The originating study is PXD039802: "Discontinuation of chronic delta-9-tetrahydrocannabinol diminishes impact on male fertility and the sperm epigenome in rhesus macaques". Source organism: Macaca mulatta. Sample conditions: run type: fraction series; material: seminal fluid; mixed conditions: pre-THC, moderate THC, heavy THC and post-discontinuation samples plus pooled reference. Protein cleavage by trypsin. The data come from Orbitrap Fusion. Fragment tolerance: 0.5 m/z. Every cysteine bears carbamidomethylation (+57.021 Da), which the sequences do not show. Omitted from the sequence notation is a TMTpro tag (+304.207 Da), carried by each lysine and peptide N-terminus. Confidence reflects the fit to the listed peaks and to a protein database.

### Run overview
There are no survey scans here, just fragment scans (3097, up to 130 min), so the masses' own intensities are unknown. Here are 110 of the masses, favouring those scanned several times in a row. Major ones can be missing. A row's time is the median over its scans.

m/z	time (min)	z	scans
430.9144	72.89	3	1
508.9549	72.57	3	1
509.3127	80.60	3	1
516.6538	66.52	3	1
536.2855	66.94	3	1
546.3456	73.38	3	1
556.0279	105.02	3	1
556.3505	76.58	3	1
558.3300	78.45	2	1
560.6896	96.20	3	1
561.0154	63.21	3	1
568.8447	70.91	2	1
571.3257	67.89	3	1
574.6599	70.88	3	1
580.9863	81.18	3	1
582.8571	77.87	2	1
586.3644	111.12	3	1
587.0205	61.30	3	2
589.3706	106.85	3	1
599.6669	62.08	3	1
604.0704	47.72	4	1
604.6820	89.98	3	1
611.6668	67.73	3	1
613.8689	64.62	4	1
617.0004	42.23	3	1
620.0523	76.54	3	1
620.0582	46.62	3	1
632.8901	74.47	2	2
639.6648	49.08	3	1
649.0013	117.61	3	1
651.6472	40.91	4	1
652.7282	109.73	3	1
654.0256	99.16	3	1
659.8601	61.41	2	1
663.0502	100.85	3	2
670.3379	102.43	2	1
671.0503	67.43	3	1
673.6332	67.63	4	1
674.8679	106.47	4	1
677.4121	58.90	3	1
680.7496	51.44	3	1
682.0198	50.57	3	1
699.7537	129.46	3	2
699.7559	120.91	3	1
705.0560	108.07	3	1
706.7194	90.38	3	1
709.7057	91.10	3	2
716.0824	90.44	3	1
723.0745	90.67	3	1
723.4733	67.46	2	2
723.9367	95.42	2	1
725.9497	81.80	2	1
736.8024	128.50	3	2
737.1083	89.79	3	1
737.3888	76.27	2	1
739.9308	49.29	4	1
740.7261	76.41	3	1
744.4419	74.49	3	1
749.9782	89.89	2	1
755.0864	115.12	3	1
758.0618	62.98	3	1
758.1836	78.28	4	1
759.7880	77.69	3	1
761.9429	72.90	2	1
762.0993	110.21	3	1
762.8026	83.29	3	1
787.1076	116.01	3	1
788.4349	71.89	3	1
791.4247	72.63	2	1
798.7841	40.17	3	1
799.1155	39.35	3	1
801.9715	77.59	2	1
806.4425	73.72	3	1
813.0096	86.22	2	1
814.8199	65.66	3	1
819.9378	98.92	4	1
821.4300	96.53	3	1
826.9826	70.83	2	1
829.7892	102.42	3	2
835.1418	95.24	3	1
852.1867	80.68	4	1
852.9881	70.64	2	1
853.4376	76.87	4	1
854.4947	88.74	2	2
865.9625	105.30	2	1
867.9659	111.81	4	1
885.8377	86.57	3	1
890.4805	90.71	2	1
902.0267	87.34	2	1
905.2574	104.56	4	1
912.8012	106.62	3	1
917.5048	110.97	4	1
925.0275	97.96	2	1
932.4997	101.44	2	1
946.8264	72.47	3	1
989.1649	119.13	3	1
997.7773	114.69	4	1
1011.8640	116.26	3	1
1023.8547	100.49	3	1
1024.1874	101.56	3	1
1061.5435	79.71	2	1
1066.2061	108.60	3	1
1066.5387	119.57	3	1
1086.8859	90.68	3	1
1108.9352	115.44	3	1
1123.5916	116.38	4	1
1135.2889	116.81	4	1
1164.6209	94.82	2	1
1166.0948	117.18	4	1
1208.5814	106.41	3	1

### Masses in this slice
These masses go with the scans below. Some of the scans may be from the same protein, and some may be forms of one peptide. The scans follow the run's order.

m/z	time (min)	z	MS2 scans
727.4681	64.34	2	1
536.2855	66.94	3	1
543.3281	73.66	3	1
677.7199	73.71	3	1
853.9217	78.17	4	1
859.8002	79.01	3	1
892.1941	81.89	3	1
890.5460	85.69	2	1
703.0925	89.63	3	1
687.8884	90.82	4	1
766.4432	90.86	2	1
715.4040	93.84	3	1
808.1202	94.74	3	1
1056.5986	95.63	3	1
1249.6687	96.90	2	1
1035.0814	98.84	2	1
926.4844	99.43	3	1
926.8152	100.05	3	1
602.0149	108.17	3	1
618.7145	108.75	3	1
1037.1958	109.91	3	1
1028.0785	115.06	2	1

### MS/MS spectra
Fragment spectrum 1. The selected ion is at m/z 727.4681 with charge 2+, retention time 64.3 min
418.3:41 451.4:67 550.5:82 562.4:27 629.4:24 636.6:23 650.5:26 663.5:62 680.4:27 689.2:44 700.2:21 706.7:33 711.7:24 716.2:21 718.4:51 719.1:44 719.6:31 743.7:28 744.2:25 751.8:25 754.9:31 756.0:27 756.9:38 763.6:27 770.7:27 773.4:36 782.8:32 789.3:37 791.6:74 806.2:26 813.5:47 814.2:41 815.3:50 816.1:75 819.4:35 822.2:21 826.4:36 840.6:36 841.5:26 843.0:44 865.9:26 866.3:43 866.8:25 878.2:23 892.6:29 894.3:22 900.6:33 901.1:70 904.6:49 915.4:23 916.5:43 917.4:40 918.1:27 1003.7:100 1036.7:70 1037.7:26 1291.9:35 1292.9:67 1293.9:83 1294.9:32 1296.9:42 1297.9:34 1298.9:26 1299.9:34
Interpretation: LGSTQIVK - 99%
Protein: BPI fold-containing family B member 1 (BPIFB1, A0A5F8A3R2)
Identified fragments:
* 418.3 = b1
* 451.4 = y1
* 550.5 = y2
* 562.4 = b3
* 663.5 = y3
* 718.4 = precursor-H2O 2+
* 763.6 = a5
* 791.6 = y4
* 892.6 = y5
* 904.6 = b6
* 1003.7 = b7
* 1036.7 = y7
* 1037.7 = y7 13C

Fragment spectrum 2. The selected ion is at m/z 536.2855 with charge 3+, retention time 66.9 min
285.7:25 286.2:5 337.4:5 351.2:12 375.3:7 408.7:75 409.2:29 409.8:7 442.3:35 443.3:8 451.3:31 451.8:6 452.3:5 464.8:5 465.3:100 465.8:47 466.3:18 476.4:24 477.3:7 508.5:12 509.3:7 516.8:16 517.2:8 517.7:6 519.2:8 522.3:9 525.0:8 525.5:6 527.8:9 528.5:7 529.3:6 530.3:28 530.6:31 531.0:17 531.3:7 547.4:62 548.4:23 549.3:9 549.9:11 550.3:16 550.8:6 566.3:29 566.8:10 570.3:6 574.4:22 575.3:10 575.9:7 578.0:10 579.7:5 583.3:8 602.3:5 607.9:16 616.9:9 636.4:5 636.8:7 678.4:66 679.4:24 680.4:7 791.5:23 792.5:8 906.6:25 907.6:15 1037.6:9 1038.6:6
Interpretation: HQMDLMATLSR - 99%
Protein: Serpin family F member 2 (SERPINF2, F7BTD3)
Identified fragments:
* 285.7 = b2 2+
* 351.2 = b3 2+
* 375.3 = y3
* 408.7 = b4 2+
* 442.3 = b1
* 443.3 = b1 13C
* 465.3 = b5 2+
* 476.4 = y4
* 477.3 = y4 13C
* 519.2 = y9 2+
* 531.0 = b6 2+
* 547.4 = y5
* 548.4 = y5 13C
* 566.3 = b7 2+
* 570.3 = b2
* 574.4 = y10-H2O 2+
* 583.3 = y10 2+
* 607.9 = b8-H2O 2+
* 616.9 = b8 2+
* 678.4 = y6
* 679.4 = y6 13C
* 791.5 = y7
* 792.5 = y7 13C
* 906.6 = y8
* 907.6 = y8 13C
* 1037.6 = y9
* 1038.6 = y9 13C

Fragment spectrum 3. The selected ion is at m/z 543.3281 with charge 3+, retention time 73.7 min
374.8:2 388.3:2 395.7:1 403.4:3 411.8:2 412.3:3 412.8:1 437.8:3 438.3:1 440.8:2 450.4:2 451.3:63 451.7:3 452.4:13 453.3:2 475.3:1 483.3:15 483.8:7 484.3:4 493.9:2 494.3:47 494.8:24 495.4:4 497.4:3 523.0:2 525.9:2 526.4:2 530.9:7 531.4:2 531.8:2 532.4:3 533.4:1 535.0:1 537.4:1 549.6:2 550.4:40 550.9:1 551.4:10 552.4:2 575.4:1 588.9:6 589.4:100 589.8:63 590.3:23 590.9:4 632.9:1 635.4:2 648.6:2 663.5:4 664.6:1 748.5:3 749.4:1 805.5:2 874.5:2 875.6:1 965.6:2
Interpretation: STAALGCLVK - 99%
Protein: Ig-like domain-containing protein (F7HL06)
Identified fragments:
* 412.3 = y4 2+
* 451.3 = y1
* 483.3 = b7 2+
* 497.4 = y6 2+
* 530.9 = b8-H2O 2+
* 532.4 = y2-H2O
* 533.4 = y2-H2O 13C
* 550.4 = y2
* 589.4 = b9 2+
* 635.4 = b4
* 663.5 = y3
* 664.6 = y3 13C
* 748.5 = b5
* 749.4 = b5 13C

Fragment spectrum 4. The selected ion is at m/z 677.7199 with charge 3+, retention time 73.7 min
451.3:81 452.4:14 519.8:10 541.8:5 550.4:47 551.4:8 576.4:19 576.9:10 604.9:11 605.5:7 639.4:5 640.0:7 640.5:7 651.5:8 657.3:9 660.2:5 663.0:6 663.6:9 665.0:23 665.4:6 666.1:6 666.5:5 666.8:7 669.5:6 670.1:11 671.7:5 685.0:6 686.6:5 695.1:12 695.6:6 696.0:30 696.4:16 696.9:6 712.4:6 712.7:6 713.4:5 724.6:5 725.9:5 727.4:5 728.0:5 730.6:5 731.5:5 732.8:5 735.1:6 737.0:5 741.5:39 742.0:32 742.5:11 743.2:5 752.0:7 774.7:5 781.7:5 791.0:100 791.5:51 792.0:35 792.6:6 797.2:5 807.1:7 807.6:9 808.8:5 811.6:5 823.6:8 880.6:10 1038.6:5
Relative to scan 3, this peptide measures about 403.18 Da heavier. Recurring here: that scan's y1, y2 and y3. Moved by the same mass, divided by the ion's charge: scan 3's b4 to 1038.6 (b8 here), b9 2+ to 791.0 (b13 2+ here).
Interpretation: STSQSTAALGCLVK - 90%
Protein: Ig-like domain-containing protein (F7HL06)
Identified fragments:
* 451.3 = y1
* 452.4 = y1 13C
* 519.8 = b8 2+
* 550.4 = y2
* 551.4 = y2 13C
* 576.4 = b9 2+
* 604.9 = b10 2+
* 663.6 = y3
* 741.5 = b12 2+
* 791.0 = b13 2+
* 823.6 = y4
* 880.6 = y5
* 1038.6 = b8

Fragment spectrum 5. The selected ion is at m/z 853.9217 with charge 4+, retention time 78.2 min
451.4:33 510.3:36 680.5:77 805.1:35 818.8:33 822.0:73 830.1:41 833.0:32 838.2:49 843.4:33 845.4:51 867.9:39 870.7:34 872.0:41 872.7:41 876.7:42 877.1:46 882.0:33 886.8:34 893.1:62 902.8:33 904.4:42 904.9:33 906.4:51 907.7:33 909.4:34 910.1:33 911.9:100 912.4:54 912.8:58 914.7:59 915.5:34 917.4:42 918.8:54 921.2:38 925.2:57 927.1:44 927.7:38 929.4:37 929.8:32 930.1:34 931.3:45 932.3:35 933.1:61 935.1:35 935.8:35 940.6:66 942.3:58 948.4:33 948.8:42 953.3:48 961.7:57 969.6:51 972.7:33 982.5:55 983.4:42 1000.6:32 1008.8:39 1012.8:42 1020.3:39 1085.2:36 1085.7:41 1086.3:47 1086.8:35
Interpretation: no peptide assigned

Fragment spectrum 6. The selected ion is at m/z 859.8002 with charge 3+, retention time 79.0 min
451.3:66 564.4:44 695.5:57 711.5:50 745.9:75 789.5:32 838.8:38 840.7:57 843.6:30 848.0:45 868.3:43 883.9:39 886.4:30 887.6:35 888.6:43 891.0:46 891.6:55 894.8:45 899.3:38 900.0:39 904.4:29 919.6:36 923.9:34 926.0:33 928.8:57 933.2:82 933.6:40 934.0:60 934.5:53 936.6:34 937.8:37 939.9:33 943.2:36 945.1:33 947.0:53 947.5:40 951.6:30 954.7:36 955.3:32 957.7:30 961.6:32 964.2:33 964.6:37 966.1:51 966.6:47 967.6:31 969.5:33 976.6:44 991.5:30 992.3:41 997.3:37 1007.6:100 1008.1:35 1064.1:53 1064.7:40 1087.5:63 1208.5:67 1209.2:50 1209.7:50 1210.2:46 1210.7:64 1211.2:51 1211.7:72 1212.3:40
Interpretation: KSYECLTSCEFLK - 90%
Protein: Anosmin-1 (ANOS1, F7E9U7)
Identified fragments:
* 451.3 = y1
* 564.4 = y2
* 695.5 = b6 2+
* 711.5 = y3
* 745.9 = b7 2+
* 789.5 = b8 2+
* 840.7 = y4
* 1007.6 = b11 2+
* 1064.1 = b12 2+
* 1087.5 = y6

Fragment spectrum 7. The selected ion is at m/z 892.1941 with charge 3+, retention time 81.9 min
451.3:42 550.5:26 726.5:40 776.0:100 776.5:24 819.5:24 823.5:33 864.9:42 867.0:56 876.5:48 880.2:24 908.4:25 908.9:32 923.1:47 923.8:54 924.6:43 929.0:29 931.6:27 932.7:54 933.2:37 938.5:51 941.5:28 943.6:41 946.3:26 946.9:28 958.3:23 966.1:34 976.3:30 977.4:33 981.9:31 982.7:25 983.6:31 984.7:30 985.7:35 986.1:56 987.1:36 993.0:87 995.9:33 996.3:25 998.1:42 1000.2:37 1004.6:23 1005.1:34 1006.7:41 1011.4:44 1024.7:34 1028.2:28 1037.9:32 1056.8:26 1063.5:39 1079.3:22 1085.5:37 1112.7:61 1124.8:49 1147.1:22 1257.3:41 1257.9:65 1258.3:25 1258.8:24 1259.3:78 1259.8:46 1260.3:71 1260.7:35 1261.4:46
Interpretation: EELTKNQVSLTCLVK - 99%
Protein: Ig-like domain-containing protein (F7HL06)
Identified fragments:
* 451.3 = y1
* 550.5 = y2
* 726.5 = b7 2+
* 776.0 = b8 2+
* 819.5 = b9 2+
* 823.5 = y4
* 1000.2 = y12 2+
* 1006.7 = b12 2+
* 1037.9 = y6
* 1056.8 = y13 2+
* 1063.5 = b13 2+
* 1112.7 = b14 2+
* 1124.8 = y7

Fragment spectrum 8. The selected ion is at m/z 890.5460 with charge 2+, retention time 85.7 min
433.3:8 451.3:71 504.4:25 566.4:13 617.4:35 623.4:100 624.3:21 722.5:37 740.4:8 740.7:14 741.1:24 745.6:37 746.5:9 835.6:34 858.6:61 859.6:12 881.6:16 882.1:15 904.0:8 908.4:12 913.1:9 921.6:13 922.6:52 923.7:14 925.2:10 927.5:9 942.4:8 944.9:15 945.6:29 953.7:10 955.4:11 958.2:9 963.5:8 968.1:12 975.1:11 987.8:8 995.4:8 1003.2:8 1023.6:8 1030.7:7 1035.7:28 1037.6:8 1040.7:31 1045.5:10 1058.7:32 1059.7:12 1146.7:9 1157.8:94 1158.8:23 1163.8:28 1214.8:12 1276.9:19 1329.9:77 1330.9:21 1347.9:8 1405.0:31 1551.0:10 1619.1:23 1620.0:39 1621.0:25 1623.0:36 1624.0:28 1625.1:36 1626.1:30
Interpretation: AGALQLSLVGDK - 99%
Protein: Phospholipid transfer protein (PLTP, F6RAY8)
Identified fragments:
* 433.3 = b2
* 451.3 = y1
* 504.4 = b3
* 566.4 = y2
* 617.4 = b4
* 623.4 = y3
* 624.3 = y3 13C
* 722.5 = y4
* 745.6 = b5
* 746.5 = b5 13C
* 835.6 = y5
* 858.6 = b6
* 859.6 = b6 13C
* 881.6 = precursor-H2O 2+
* 922.6 = y6
* 923.7 = y6 13C
* 945.6 = b7
* 1030.7 = a8
* 1035.7 = y7
* 1040.7 = b8-H2O
* 1058.7 = b8
* 1059.7 = b8 13C
* 1146.7 = y8-NH3
* 1157.8 = b9
* 1158.8 = b9 13C
* 1163.8 = y8
* 1214.8 = b10
* 1276.9 = y9
* 1329.9 = b11
* 1347.9 = y10
* 1405.0 = y11

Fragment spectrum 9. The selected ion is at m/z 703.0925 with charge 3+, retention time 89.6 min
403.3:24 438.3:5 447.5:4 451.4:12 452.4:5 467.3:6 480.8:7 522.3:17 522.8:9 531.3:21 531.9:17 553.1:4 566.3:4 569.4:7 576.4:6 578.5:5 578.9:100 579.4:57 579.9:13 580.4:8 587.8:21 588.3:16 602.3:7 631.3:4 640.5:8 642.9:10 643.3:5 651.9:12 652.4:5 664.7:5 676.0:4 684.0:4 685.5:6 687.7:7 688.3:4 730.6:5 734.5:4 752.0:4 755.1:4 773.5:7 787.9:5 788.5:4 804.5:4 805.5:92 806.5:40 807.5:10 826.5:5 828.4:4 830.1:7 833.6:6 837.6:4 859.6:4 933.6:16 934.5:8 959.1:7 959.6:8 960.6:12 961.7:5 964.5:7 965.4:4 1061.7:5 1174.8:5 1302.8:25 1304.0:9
Interpretation: TGTGLLLTLQPEQK - 99%
Protein: Glucosylceramidase (GBA, H9FSU9)
Identified fragments:
* 403.3 = y4 2+
* 451.4 = y1
* 467.3 = y5 2+
* 522.3 = b8-H2O 2+
* 531.3 = b8 2+
* 578.9 = b9-H2O 2+
* 579.4 = y2
* 587.8 = b9 2+
* 642.9 = b10-H2O 2+
* 651.9 = b10 2+
* 734.5 = b5
* 788.5 = y4-NH3
* 805.5 = y4
* 806.5 = y4 13C
* 933.6 = y5
* 934.5 = y5 13C
* 960.6 = b7
* 961.7 = b7 13C
* 1061.7 = b8
* 1174.8 = b9
* 1302.8 = b10
* 1304.0 = b10 13C

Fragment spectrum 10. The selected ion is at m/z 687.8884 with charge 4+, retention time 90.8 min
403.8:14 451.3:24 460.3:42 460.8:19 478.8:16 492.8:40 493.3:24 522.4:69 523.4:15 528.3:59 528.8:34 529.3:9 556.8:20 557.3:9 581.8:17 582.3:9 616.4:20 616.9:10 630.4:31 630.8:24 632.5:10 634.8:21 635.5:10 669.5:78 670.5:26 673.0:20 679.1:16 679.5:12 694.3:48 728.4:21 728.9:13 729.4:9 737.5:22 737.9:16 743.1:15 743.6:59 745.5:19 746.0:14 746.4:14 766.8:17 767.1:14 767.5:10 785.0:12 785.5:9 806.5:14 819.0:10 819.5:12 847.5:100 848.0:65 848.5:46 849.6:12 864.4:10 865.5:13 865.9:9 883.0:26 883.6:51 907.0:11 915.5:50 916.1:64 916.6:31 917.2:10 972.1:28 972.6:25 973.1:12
Interpretation: EVVTNHAGFLTIGADLHFAK - 99%
Protein: Phospholipid transfer protein (PLTP, F6RAY8)
Identified fragments:
* 451.3 = y1
* 492.8 = b6 2+
* 522.4 = y2
* 523.4 = y2 13C
* 528.3 = b7 2+
* 630.4 = b9 2+
* 632.5 = b3
* 669.5 = y3
* 670.5 = y3 13C
* 694.3 = b17 3+
* 745.5 = y11 2+
* 806.5 = y4
* 819.0 = y12 2+
* 847.5 = b5 or y13 2+
* 883.0 = y14 2+
* 915.5 = b15 2+
* 972.1 = b16 2+

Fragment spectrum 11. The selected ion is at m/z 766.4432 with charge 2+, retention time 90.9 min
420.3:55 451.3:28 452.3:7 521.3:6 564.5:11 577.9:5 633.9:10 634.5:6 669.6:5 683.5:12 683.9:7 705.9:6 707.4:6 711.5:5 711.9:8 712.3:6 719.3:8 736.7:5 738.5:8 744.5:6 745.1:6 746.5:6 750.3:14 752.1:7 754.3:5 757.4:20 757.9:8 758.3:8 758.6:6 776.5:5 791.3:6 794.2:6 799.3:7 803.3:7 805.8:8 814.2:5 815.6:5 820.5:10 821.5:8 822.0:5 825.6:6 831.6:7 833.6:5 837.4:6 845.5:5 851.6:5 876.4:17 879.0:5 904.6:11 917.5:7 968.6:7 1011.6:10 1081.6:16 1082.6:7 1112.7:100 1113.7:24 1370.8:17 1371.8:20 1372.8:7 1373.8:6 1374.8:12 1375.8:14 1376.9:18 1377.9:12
Interpretation: DTHYFIK - 80% or DFQCLIK - 5% or other - 15%
Different peptides fit this precursor.
Protein: Teneurin-1 (TENM1, A0A1D5R531), if the peptide is right
Identified fragments (top candidate):
* 420.3 = b1
* 451.3 = y1
* 452.3 = y1 13C
* 521.3 = b2
* 564.5 = y2
* 711.5 = y3
* 757.4 = precursor-H2O 2+
* 821.5 = b4
* 968.6 = b5
* 1011.6 = y5
* 1081.6 = b6
* 1082.6 = b6 13C
* 1112.7 = y6
* 1113.7 = y6 13C

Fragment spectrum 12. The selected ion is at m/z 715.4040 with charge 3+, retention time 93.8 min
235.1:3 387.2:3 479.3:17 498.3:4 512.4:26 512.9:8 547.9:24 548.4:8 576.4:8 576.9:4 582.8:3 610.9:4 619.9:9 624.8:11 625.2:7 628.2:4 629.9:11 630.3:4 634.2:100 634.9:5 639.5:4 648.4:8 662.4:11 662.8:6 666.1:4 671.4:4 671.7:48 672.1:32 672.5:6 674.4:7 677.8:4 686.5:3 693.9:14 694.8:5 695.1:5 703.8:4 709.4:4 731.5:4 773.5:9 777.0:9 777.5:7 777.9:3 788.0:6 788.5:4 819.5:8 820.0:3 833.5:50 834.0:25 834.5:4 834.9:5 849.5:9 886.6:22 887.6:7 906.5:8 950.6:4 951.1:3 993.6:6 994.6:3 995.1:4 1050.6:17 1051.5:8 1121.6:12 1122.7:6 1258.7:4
Interpretation: LQQVLHAGSGPCLPHLL - 99%
Protein: Serpin family F member 2 (SERPINF2, F7BTD3)
Identified fragments:
* 479.3 = y4
* 512.4 = b6 2+
* 547.9 = b7 2+
* 619.9 = b9 2+
* 629.9 = y12 2+
* 634.2 = b15 3+
* 648.4 = b10 2+
* 671.7 = b16 3+
* 674.4 = b3
* 686.5 = y13 2+
* 773.5 = b4
* 777.0 = b12 2+
* 833.5 = b13 2+
* 849.5 = y7
* 886.6 = b5
* 887.6 = b5 13C
* 906.5 = y8
* 950.6 = b15 2+
* 993.6 = y9
* 994.6 = y9 13C
* 1050.6 = y10
* 1051.5 = y10 13C
* 1121.6 = y11
* 1122.7 = y11 13C
* 1258.7 = y12

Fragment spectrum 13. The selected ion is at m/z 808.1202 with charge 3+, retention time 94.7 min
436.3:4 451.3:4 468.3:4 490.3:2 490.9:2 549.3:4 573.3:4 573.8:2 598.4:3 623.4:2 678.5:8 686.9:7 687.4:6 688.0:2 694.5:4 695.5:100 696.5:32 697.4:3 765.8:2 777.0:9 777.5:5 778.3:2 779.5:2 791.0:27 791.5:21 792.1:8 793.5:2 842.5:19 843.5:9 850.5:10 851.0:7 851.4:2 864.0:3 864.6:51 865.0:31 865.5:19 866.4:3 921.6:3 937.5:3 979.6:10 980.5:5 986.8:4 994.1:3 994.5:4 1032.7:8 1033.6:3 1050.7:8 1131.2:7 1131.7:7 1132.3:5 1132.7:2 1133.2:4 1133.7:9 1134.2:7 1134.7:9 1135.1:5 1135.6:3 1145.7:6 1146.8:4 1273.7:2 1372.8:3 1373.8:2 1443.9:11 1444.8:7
Interpretation: MLEQPEIQVAHFPFK - 99%
Protein: Serpin family F member 2 (SERPINF2, F7BTD3)
Identified fragments:
* 436.3 = b1
* 451.3 = y1
* 490.3 = y5 2+
* 549.3 = b2
* 598.4 = y2
* 695.5 = y3
* 696.5 = y3 13C
* 791.0 = b11 2+
* 842.5 = y4
* 843.5 = y4 13C
* 864.6 = b12 2+
* 937.5 = y13 2+
* 979.6 = y5
* 980.5 = y5 13C
* 986.8 = b14 2+
* 994.1 = y14 2+
* 1032.7 = b6
* 1050.7 = y6
* 1145.7 = b7
* 1146.8 = b7 13C
* 1273.7 = b8
* 1372.8 = b9
* 1443.9 = b10
* 1444.8 = b10 13C

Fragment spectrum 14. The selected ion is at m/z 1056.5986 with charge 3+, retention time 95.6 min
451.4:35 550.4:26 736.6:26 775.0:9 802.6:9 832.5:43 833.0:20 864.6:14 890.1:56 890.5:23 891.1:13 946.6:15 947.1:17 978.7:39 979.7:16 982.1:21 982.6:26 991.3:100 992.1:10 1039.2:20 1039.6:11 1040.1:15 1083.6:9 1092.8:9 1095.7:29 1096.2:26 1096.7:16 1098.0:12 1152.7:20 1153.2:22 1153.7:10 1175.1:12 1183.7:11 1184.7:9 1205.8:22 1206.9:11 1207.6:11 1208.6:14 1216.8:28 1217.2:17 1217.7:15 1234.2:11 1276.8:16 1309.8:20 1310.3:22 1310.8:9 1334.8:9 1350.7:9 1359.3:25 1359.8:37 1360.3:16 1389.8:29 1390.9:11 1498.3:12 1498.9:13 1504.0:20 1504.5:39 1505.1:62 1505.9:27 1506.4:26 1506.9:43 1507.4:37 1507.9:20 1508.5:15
Interpretation: PVSLTGKQEDDLANINQWVK - 99%
Protein: Serpin family F member 2 (SERPINF2, F7BTD3)
Identified fragments:
* 451.4 = y1
* 550.4 = y2
* 736.6 = y3
* 775.0 = b9 2+
* 802.6 = b5
* 832.5 = b10 2+
* 864.6 = y4
* 890.1 = b11 2+
* 946.6 = b12 2+
* 978.7 = y5
* 979.7 = y5 13C
* 982.1 = b13 2+
* 1039.2 = b14 2+
* 1095.7 = b15 2+
* 1152.7 = b16 2+
* 1183.7 = y15 2+
* 1205.8 = y7
* 1206.9 = y7 13C
* 1216.8 = b17 2+
* 1234.2 = y16 2+
* 1276.8 = y8
* 1309.8 = b18 2+
* 1359.3 = b19 2+
* 1389.8 = y9
* 1390.9 = y9 13C
* 1505.1 = y10
* 1505.9 = y10 13C

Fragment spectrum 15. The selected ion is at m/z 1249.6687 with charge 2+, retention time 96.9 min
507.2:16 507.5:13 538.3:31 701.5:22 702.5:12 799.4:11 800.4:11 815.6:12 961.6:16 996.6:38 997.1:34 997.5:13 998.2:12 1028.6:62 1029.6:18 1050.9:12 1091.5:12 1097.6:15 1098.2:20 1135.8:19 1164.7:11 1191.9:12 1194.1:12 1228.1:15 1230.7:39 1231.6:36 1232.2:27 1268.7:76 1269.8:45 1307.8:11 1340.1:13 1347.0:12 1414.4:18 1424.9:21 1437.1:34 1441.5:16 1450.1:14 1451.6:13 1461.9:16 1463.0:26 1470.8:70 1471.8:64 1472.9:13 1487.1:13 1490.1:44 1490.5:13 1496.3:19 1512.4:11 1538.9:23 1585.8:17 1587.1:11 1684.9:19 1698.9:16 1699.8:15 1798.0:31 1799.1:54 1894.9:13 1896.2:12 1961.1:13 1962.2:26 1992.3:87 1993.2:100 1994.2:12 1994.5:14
Interpretation: TTPPVLDSDGSYFLYSK - 99%
Protein: Ig-like domain-containing protein (F7HL06)
Identified fragments:
* 507.5 = b2
* 538.3 = y2
* 701.5 = y3 or b4
* 961.6 = y5
* 996.6 = y15 2+
* 1028.6 = b7
* 1029.6 = b7 13C
* 1097.6 = b8-H2O
* 1230.7 = b9
* 1231.6 = b9 13C
* 1268.7 = y8
* 1269.8 = y8 13C
* 1470.8 = y10
* 1471.8 = y10 13C
* 1585.8 = y11
* 1684.9 = b13
* 1698.9 = y12
* 1699.8 = y12 13C
* 1798.0 = y13
* 1894.9 = y14
* 1961.1 = b15
* 1992.3 = y15
* 1993.2 = y15 13C

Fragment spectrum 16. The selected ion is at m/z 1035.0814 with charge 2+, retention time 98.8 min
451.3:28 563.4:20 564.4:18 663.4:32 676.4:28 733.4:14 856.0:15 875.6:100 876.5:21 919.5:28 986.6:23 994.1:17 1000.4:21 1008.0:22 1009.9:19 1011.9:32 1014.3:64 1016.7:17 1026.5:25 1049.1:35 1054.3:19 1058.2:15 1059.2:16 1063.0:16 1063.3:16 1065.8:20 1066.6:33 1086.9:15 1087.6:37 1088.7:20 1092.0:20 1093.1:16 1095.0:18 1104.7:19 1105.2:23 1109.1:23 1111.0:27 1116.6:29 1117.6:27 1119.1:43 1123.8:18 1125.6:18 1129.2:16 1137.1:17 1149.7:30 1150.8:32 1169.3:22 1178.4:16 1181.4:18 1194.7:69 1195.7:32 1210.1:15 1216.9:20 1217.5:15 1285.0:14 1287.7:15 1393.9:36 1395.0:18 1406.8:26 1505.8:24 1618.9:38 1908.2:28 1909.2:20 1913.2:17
Interpretation: NSGIGWFQPDVLK - 99%
Protein: BPI fold-containing family B member 1 (BPIFB1, A0A5F8A3R2)
Identified fragments:
* 451.3 = y1
* 563.4 = b3
* 564.4 = y2
* 663.4 = y3
* 676.4 = b4
* 733.4 = b5
* 875.6 = y5
* 876.5 = y5 13C
* 919.5 = b6
* 986.6 = y6-NH3
* 1066.6 = b7
* 1150.8 = y7
* 1194.7 = b8
* 1195.7 = b8 13C
* 1393.9 = y9
* 1395.0 = y9 13C
* 1406.8 = b10
* 1505.8 = b11
* 1618.9 = b12

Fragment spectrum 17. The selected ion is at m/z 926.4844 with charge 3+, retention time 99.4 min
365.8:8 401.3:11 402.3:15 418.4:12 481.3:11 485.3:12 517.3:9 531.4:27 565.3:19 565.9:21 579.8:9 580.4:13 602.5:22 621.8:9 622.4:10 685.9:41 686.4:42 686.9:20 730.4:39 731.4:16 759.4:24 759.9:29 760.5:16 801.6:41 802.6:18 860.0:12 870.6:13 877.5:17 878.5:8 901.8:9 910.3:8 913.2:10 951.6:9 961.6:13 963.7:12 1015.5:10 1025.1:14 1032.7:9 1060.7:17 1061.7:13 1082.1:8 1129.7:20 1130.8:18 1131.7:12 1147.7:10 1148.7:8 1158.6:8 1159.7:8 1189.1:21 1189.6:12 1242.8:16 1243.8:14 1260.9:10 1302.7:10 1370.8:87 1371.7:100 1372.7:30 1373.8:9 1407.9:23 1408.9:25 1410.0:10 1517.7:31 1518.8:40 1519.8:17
Interpretation: LIAQACVSIFPDSGHFNVDNIR - 99%
Protein: T-complex protein 1 subunit theta (CCT8, A0A5F7Z7P5)
Identified fragments:
* 365.8 = y6 2+ or b4 2+
* 402.3 = y3
* 418.4 = b1
* 517.3 = y4
* 531.4 = b2
* 579.8 = y10 2+
* 602.5 = b3
* 685.9 = y12 2+
* 730.4 = y6
* 731.4 = y6 13C
* 759.4 = y13 2+
* 801.6 = b5 or b12-H2O 2+
* 877.5 = y7
* 878.5 = y7 13C
* 961.6 = b6
* 1032.7 = a7
* 1060.7 = b7
* 1061.7 = b7 13C
* 1129.7 = b8-H2O
* 1130.8 = b8-H2O 13C
* 1147.7 = b8
* 1148.7 = b8 13C
* 1158.6 = y10
* 1242.8 = b9-H2O
* 1260.9 = b9
* 1370.8 = y12
* 1407.9 = b10
* 1408.9 = b10 13C
* 1517.7 = y13

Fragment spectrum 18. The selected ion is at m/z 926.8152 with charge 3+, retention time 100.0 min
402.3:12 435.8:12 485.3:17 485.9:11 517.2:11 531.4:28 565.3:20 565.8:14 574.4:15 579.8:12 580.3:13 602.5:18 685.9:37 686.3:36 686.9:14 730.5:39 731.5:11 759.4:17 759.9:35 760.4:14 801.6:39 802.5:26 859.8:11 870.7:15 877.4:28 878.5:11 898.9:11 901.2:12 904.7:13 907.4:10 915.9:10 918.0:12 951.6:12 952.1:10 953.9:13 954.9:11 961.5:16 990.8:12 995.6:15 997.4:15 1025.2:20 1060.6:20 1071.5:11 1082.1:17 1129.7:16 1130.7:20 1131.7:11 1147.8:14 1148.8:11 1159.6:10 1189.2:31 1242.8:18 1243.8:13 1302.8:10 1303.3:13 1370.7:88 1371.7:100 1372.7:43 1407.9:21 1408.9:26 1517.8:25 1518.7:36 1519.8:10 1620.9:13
Relative to scan 17, the neutral mass is about 0.99 Da heavier. Shared peaks include scan 17's b3, b6, b7, b8, b10, y3, y4 and y12 2+.
Interpretation: LIAQACVSIFPDSGHFN(+0.98)VDNIR - 70% or other - 30%
Protein: T-complex protein 1 subunit theta (CCT8, A0A5F7Z7P5), if the peptide is right
Identified fragments:
* 402.3 = y3
* 517.2 = y4
* 531.4 = b2
* 602.5 = b3
* 685.9 = y12 2+
* 730.5 = b4
* 759.9 = y13 2+
* 801.6 = b5
* 802.5 = b5 13C
* 859.8 = y15 2+
* 878.5 = y7
* 961.5 = b6
* 1025.2 = y18 2+
* 1060.6 = b7
* 1082.1 = b17 2+
* 1129.7 = b8-H2O
* 1130.7 = b8-NH3
* 1147.8 = b8
* 1148.8 = b8 13C
* 1159.6 = y10
* 1189.2 = b19 2+
* 1242.8 = b9-H2O
* 1243.8 = b9-H2O 13C
* 1302.8 = b21 2+
* 1371.7 = y12
* 1372.7 = y12 13C
* 1407.9 = b10
* 1518.7 = y13
* 1519.8 = y13 13C

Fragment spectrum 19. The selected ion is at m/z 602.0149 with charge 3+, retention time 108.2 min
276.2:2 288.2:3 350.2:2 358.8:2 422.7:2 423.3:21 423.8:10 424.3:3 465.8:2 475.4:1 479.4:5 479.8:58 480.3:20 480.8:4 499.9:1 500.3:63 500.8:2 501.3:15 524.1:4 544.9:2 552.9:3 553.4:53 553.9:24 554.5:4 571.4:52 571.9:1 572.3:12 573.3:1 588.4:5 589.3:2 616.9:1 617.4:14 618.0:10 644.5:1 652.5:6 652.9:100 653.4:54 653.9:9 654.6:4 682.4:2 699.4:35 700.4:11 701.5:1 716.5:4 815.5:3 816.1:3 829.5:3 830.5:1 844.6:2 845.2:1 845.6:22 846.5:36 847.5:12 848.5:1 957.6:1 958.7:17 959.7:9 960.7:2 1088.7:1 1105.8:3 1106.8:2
Interpretation: LGLQELFQAPDLR - 99%
Protein: Serpin family F member 2 (SERPINF2, F7BTD3)
Identified fragments:
* 288.2 = y2
* 423.8 = y7 2+
* 479.8 = b6 2+
* 500.3 = y4
* 553.4 = b7 2+
* 571.4 = y5
* 588.4 = b3
* 589.3 = b3 13C
* 617.4 = b8 2+
* 652.9 = b9 2+
* 699.4 = y6
* 700.4 = y6 13C
* 716.5 = b4
* 815.5 = b12 2+
* 829.5 = y7-NH3
* 830.5 = y7-NH3 13C
* 845.6 = b5
* 846.5 = y7
* 847.5 = y7 13C
* 958.7 = b6
* 1105.8 = b7
* 1106.8 = b7 13C

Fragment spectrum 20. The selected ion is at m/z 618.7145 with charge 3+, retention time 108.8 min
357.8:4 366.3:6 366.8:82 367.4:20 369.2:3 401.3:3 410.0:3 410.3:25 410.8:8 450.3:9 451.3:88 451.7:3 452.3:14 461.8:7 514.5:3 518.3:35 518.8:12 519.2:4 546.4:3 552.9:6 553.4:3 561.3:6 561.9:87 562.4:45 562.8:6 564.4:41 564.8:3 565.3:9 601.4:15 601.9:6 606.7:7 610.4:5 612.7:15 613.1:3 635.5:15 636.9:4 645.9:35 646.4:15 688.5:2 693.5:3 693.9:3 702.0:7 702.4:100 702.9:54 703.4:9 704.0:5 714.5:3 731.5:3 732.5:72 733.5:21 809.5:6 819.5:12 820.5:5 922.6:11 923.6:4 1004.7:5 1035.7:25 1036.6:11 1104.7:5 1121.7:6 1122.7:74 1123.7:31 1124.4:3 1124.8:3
Interpretation: LEFDLLSPAIK - 99%
Protein: BPI fold-containing family B member 1 (BPIFB1, A0A5F8A3R2)
Identified fragments:
* 366.8 = y4 2+
* 410.3 = y5 2+
* 451.3 = y1
* 461.8 = b5 2+
* 518.3 = b6 2+
* 546.4 = y2-H2O
* 552.9 = b7-H2O 2+
* 561.9 = b7 2+
* 564.4 = y2
* 601.4 = b8-H2O 2+
* 610.4 = b8 2+
* 612.7 = precursor-H2O 3+
* 635.5 = y3
* 645.9 = b9 2+
* 702.4 = b10 2+
* 732.5 = y4
* 733.5 = y4 13C
* 809.5 = b4
* 819.5 = y5
* 820.5 = y5 13C
* 922.6 = b5
* 923.6 = b5 13C
* 1035.7 = b6
* 1036.6 = b6 13C
* 1104.7 = b7-H2O
* 1122.7 = b7
* 1123.7 = b7 13C

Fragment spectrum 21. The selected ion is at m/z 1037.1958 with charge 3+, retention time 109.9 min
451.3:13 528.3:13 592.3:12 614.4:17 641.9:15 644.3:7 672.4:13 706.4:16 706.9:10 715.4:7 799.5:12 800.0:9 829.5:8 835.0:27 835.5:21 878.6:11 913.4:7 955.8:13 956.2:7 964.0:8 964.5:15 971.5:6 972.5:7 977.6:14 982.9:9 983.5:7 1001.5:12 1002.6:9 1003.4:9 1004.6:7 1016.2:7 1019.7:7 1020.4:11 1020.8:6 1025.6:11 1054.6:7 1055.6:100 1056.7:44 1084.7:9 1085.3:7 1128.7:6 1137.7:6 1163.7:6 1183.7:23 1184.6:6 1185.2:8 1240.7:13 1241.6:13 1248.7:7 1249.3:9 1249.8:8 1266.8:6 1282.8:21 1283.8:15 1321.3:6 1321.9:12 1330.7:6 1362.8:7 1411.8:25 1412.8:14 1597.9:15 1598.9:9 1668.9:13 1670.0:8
Interpretation: GFYPSDIVVEWASNGQPENTYK - 99%
Protein: Ig-like domain-containing protein (F7HL06)
Identified fragments:
* 451.3 = y1
* 528.3 = y6 2+
* 592.3 = y7 2+ or b8 2+
* 614.4 = y2
* 641.9 = b9 2+
* 672.4 = b3
* 715.4 = y3
* 799.5 = b11 2+
* 829.5 = y4
* 835.0 = b12 2+
* 878.6 = b13 2+
* 964.5 = y14 2+ or b15 2+
* 971.5 = b6
* 1004.6 = y15-H2O 2+
* 1055.6 = y6
* 1056.7 = y6 13C
* 1084.7 = b7
* 1183.7 = y7 or b8
* 1240.7 = y8
* 1248.7 = b20 2+
* 1282.8 = b9
* 1283.8 = b9 13C
* 1321.3 = b21-H2O 2+
* 1411.8 = b10
* 1412.8 = b10 13C
* 1597.9 = b11
* 1598.9 = b11 13C
* 1668.9 = b12
* 1670.0 = b12 13C

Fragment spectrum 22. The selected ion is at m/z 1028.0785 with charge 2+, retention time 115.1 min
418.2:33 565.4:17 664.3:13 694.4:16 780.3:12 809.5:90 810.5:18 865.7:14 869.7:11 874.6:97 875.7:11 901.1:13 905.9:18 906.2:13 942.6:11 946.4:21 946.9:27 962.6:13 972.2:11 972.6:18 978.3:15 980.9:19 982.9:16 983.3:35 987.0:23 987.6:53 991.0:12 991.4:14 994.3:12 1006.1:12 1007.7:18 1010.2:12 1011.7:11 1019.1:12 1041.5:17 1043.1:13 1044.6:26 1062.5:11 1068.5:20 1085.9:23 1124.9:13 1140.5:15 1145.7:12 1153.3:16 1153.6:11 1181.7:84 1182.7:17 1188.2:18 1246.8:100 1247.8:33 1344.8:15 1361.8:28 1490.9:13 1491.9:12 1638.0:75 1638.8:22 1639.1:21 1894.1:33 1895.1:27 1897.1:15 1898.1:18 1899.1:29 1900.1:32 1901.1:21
Interpretation: IFEDTTGLPLFVGSVR - 99%
Protein: Serpin family F member 2 (SERPINF2, F7BTD3)
Identified fragments:
* 418.2 = y4 or b1
* 565.4 = b2
* 664.3 = y6
* 694.4 = b3
* 809.5 = b4
* 810.5 = b4 13C
* 874.6 = y8
* 875.7 = y8 13C
* 987.6 = y9
* 1011.7 = b6
* 1019.1 = precursor-H2O 2+
* 1044.6 = y10
* 1068.5 = b7
* 1145.7 = y11
* 1181.7 = b8
* 1182.7 = b8 13C
* 1246.8 = y12
* 1247.8 = y12 13C
* 1344.8 = y13-NH3
* 1361.8 = y13
* 1490.9 = y14
* 1491.9 = y14 13C
* 1638.0 = y15 or b12

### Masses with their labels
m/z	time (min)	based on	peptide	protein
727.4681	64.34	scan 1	LGSTQIVK	BPIFB1
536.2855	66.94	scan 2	HQMDLMATLSR	SERPINF2
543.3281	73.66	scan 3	STAALGCLVK	Ig-like domain-containing protein (F7HL06)
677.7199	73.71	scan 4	STSQSTAALGCLVK	Ig-like domain-containing protein (F7HL06)
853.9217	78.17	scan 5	unknown	-
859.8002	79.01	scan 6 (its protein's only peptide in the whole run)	KSYECLTSCEFLK	ANOS1 (rests on one peptide)
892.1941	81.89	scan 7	EELTKNQVSLTCLVK	Ig-like domain-containing protein (F7HL06)
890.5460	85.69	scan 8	AGALQLSLVGDK	PLTP
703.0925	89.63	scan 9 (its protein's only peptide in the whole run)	TGTGLLLTLQPEQK	GBA (rests on one peptide)
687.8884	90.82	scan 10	EVVTNHAGFLTIGADLHFAK	PLTP
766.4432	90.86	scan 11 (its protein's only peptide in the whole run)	DTHYFIK (uncertain)	TENM1, if the peptide is right (rests on one peptide)
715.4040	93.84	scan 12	LQQVLHAGSGPCLPHLL	SERPINF2
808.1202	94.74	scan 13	MLEQPEIQVAHFPFK	SERPINF2
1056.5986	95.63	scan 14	PVSLTGKQEDDLANINQWVK	SERPINF2
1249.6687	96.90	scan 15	TTPPVLDSDGSYFLYSK	Ig-like domain-containing protein (F7HL06)
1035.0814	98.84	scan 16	NSGIGWFQPDVLK	BPIFB1
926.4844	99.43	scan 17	LIAQACVSIFPDSGHFNVDNIR	CCT8
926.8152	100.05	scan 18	LIAQACVSIFPDSGHFN(+0.98)VDNIR (uncertain)	CCT8, if the peptide is right
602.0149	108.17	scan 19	LGLQELFQAPDLR	SERPINF2
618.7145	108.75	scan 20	LEFDLLSPAIK	BPIFB1
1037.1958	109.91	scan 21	GFYPSDIVVEWASNGQPENTYK	Ig-like domain-containing protein (F7HL06)
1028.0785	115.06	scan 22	IFEDTTGLPLFVGSVR	SERPINF2

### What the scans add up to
- Scans 1, 16 and 20: 3 peptides of BPI fold-containing family B member 1 (BPIFB1, A0A5F8A3R2). These scans cover residues 277-287, 379-386 and 458-470 of its 531 residues.
- Scans 2, 12, 13, 14, 19 and 22: 6 peptides of Serpin family F member 2 (SERPINF2, F7BTD3). These scans cover residues 235-251, 293-312, 382-396, 446-469 and 522-537 of its 594 residues.
- Scans 3, 4, 7, 15 and 21: 5 peptides of Ig-like domain-containing protein (F7HL06). These scans cover residues 55-68 and 273-326 of its 438 residues.
- Scans 8 and 10: 2 peptides of Phospholipid transfer protein (PLTP, F6RAY8). These scans cover residues 303-314 and 467-486 of its 516 residues.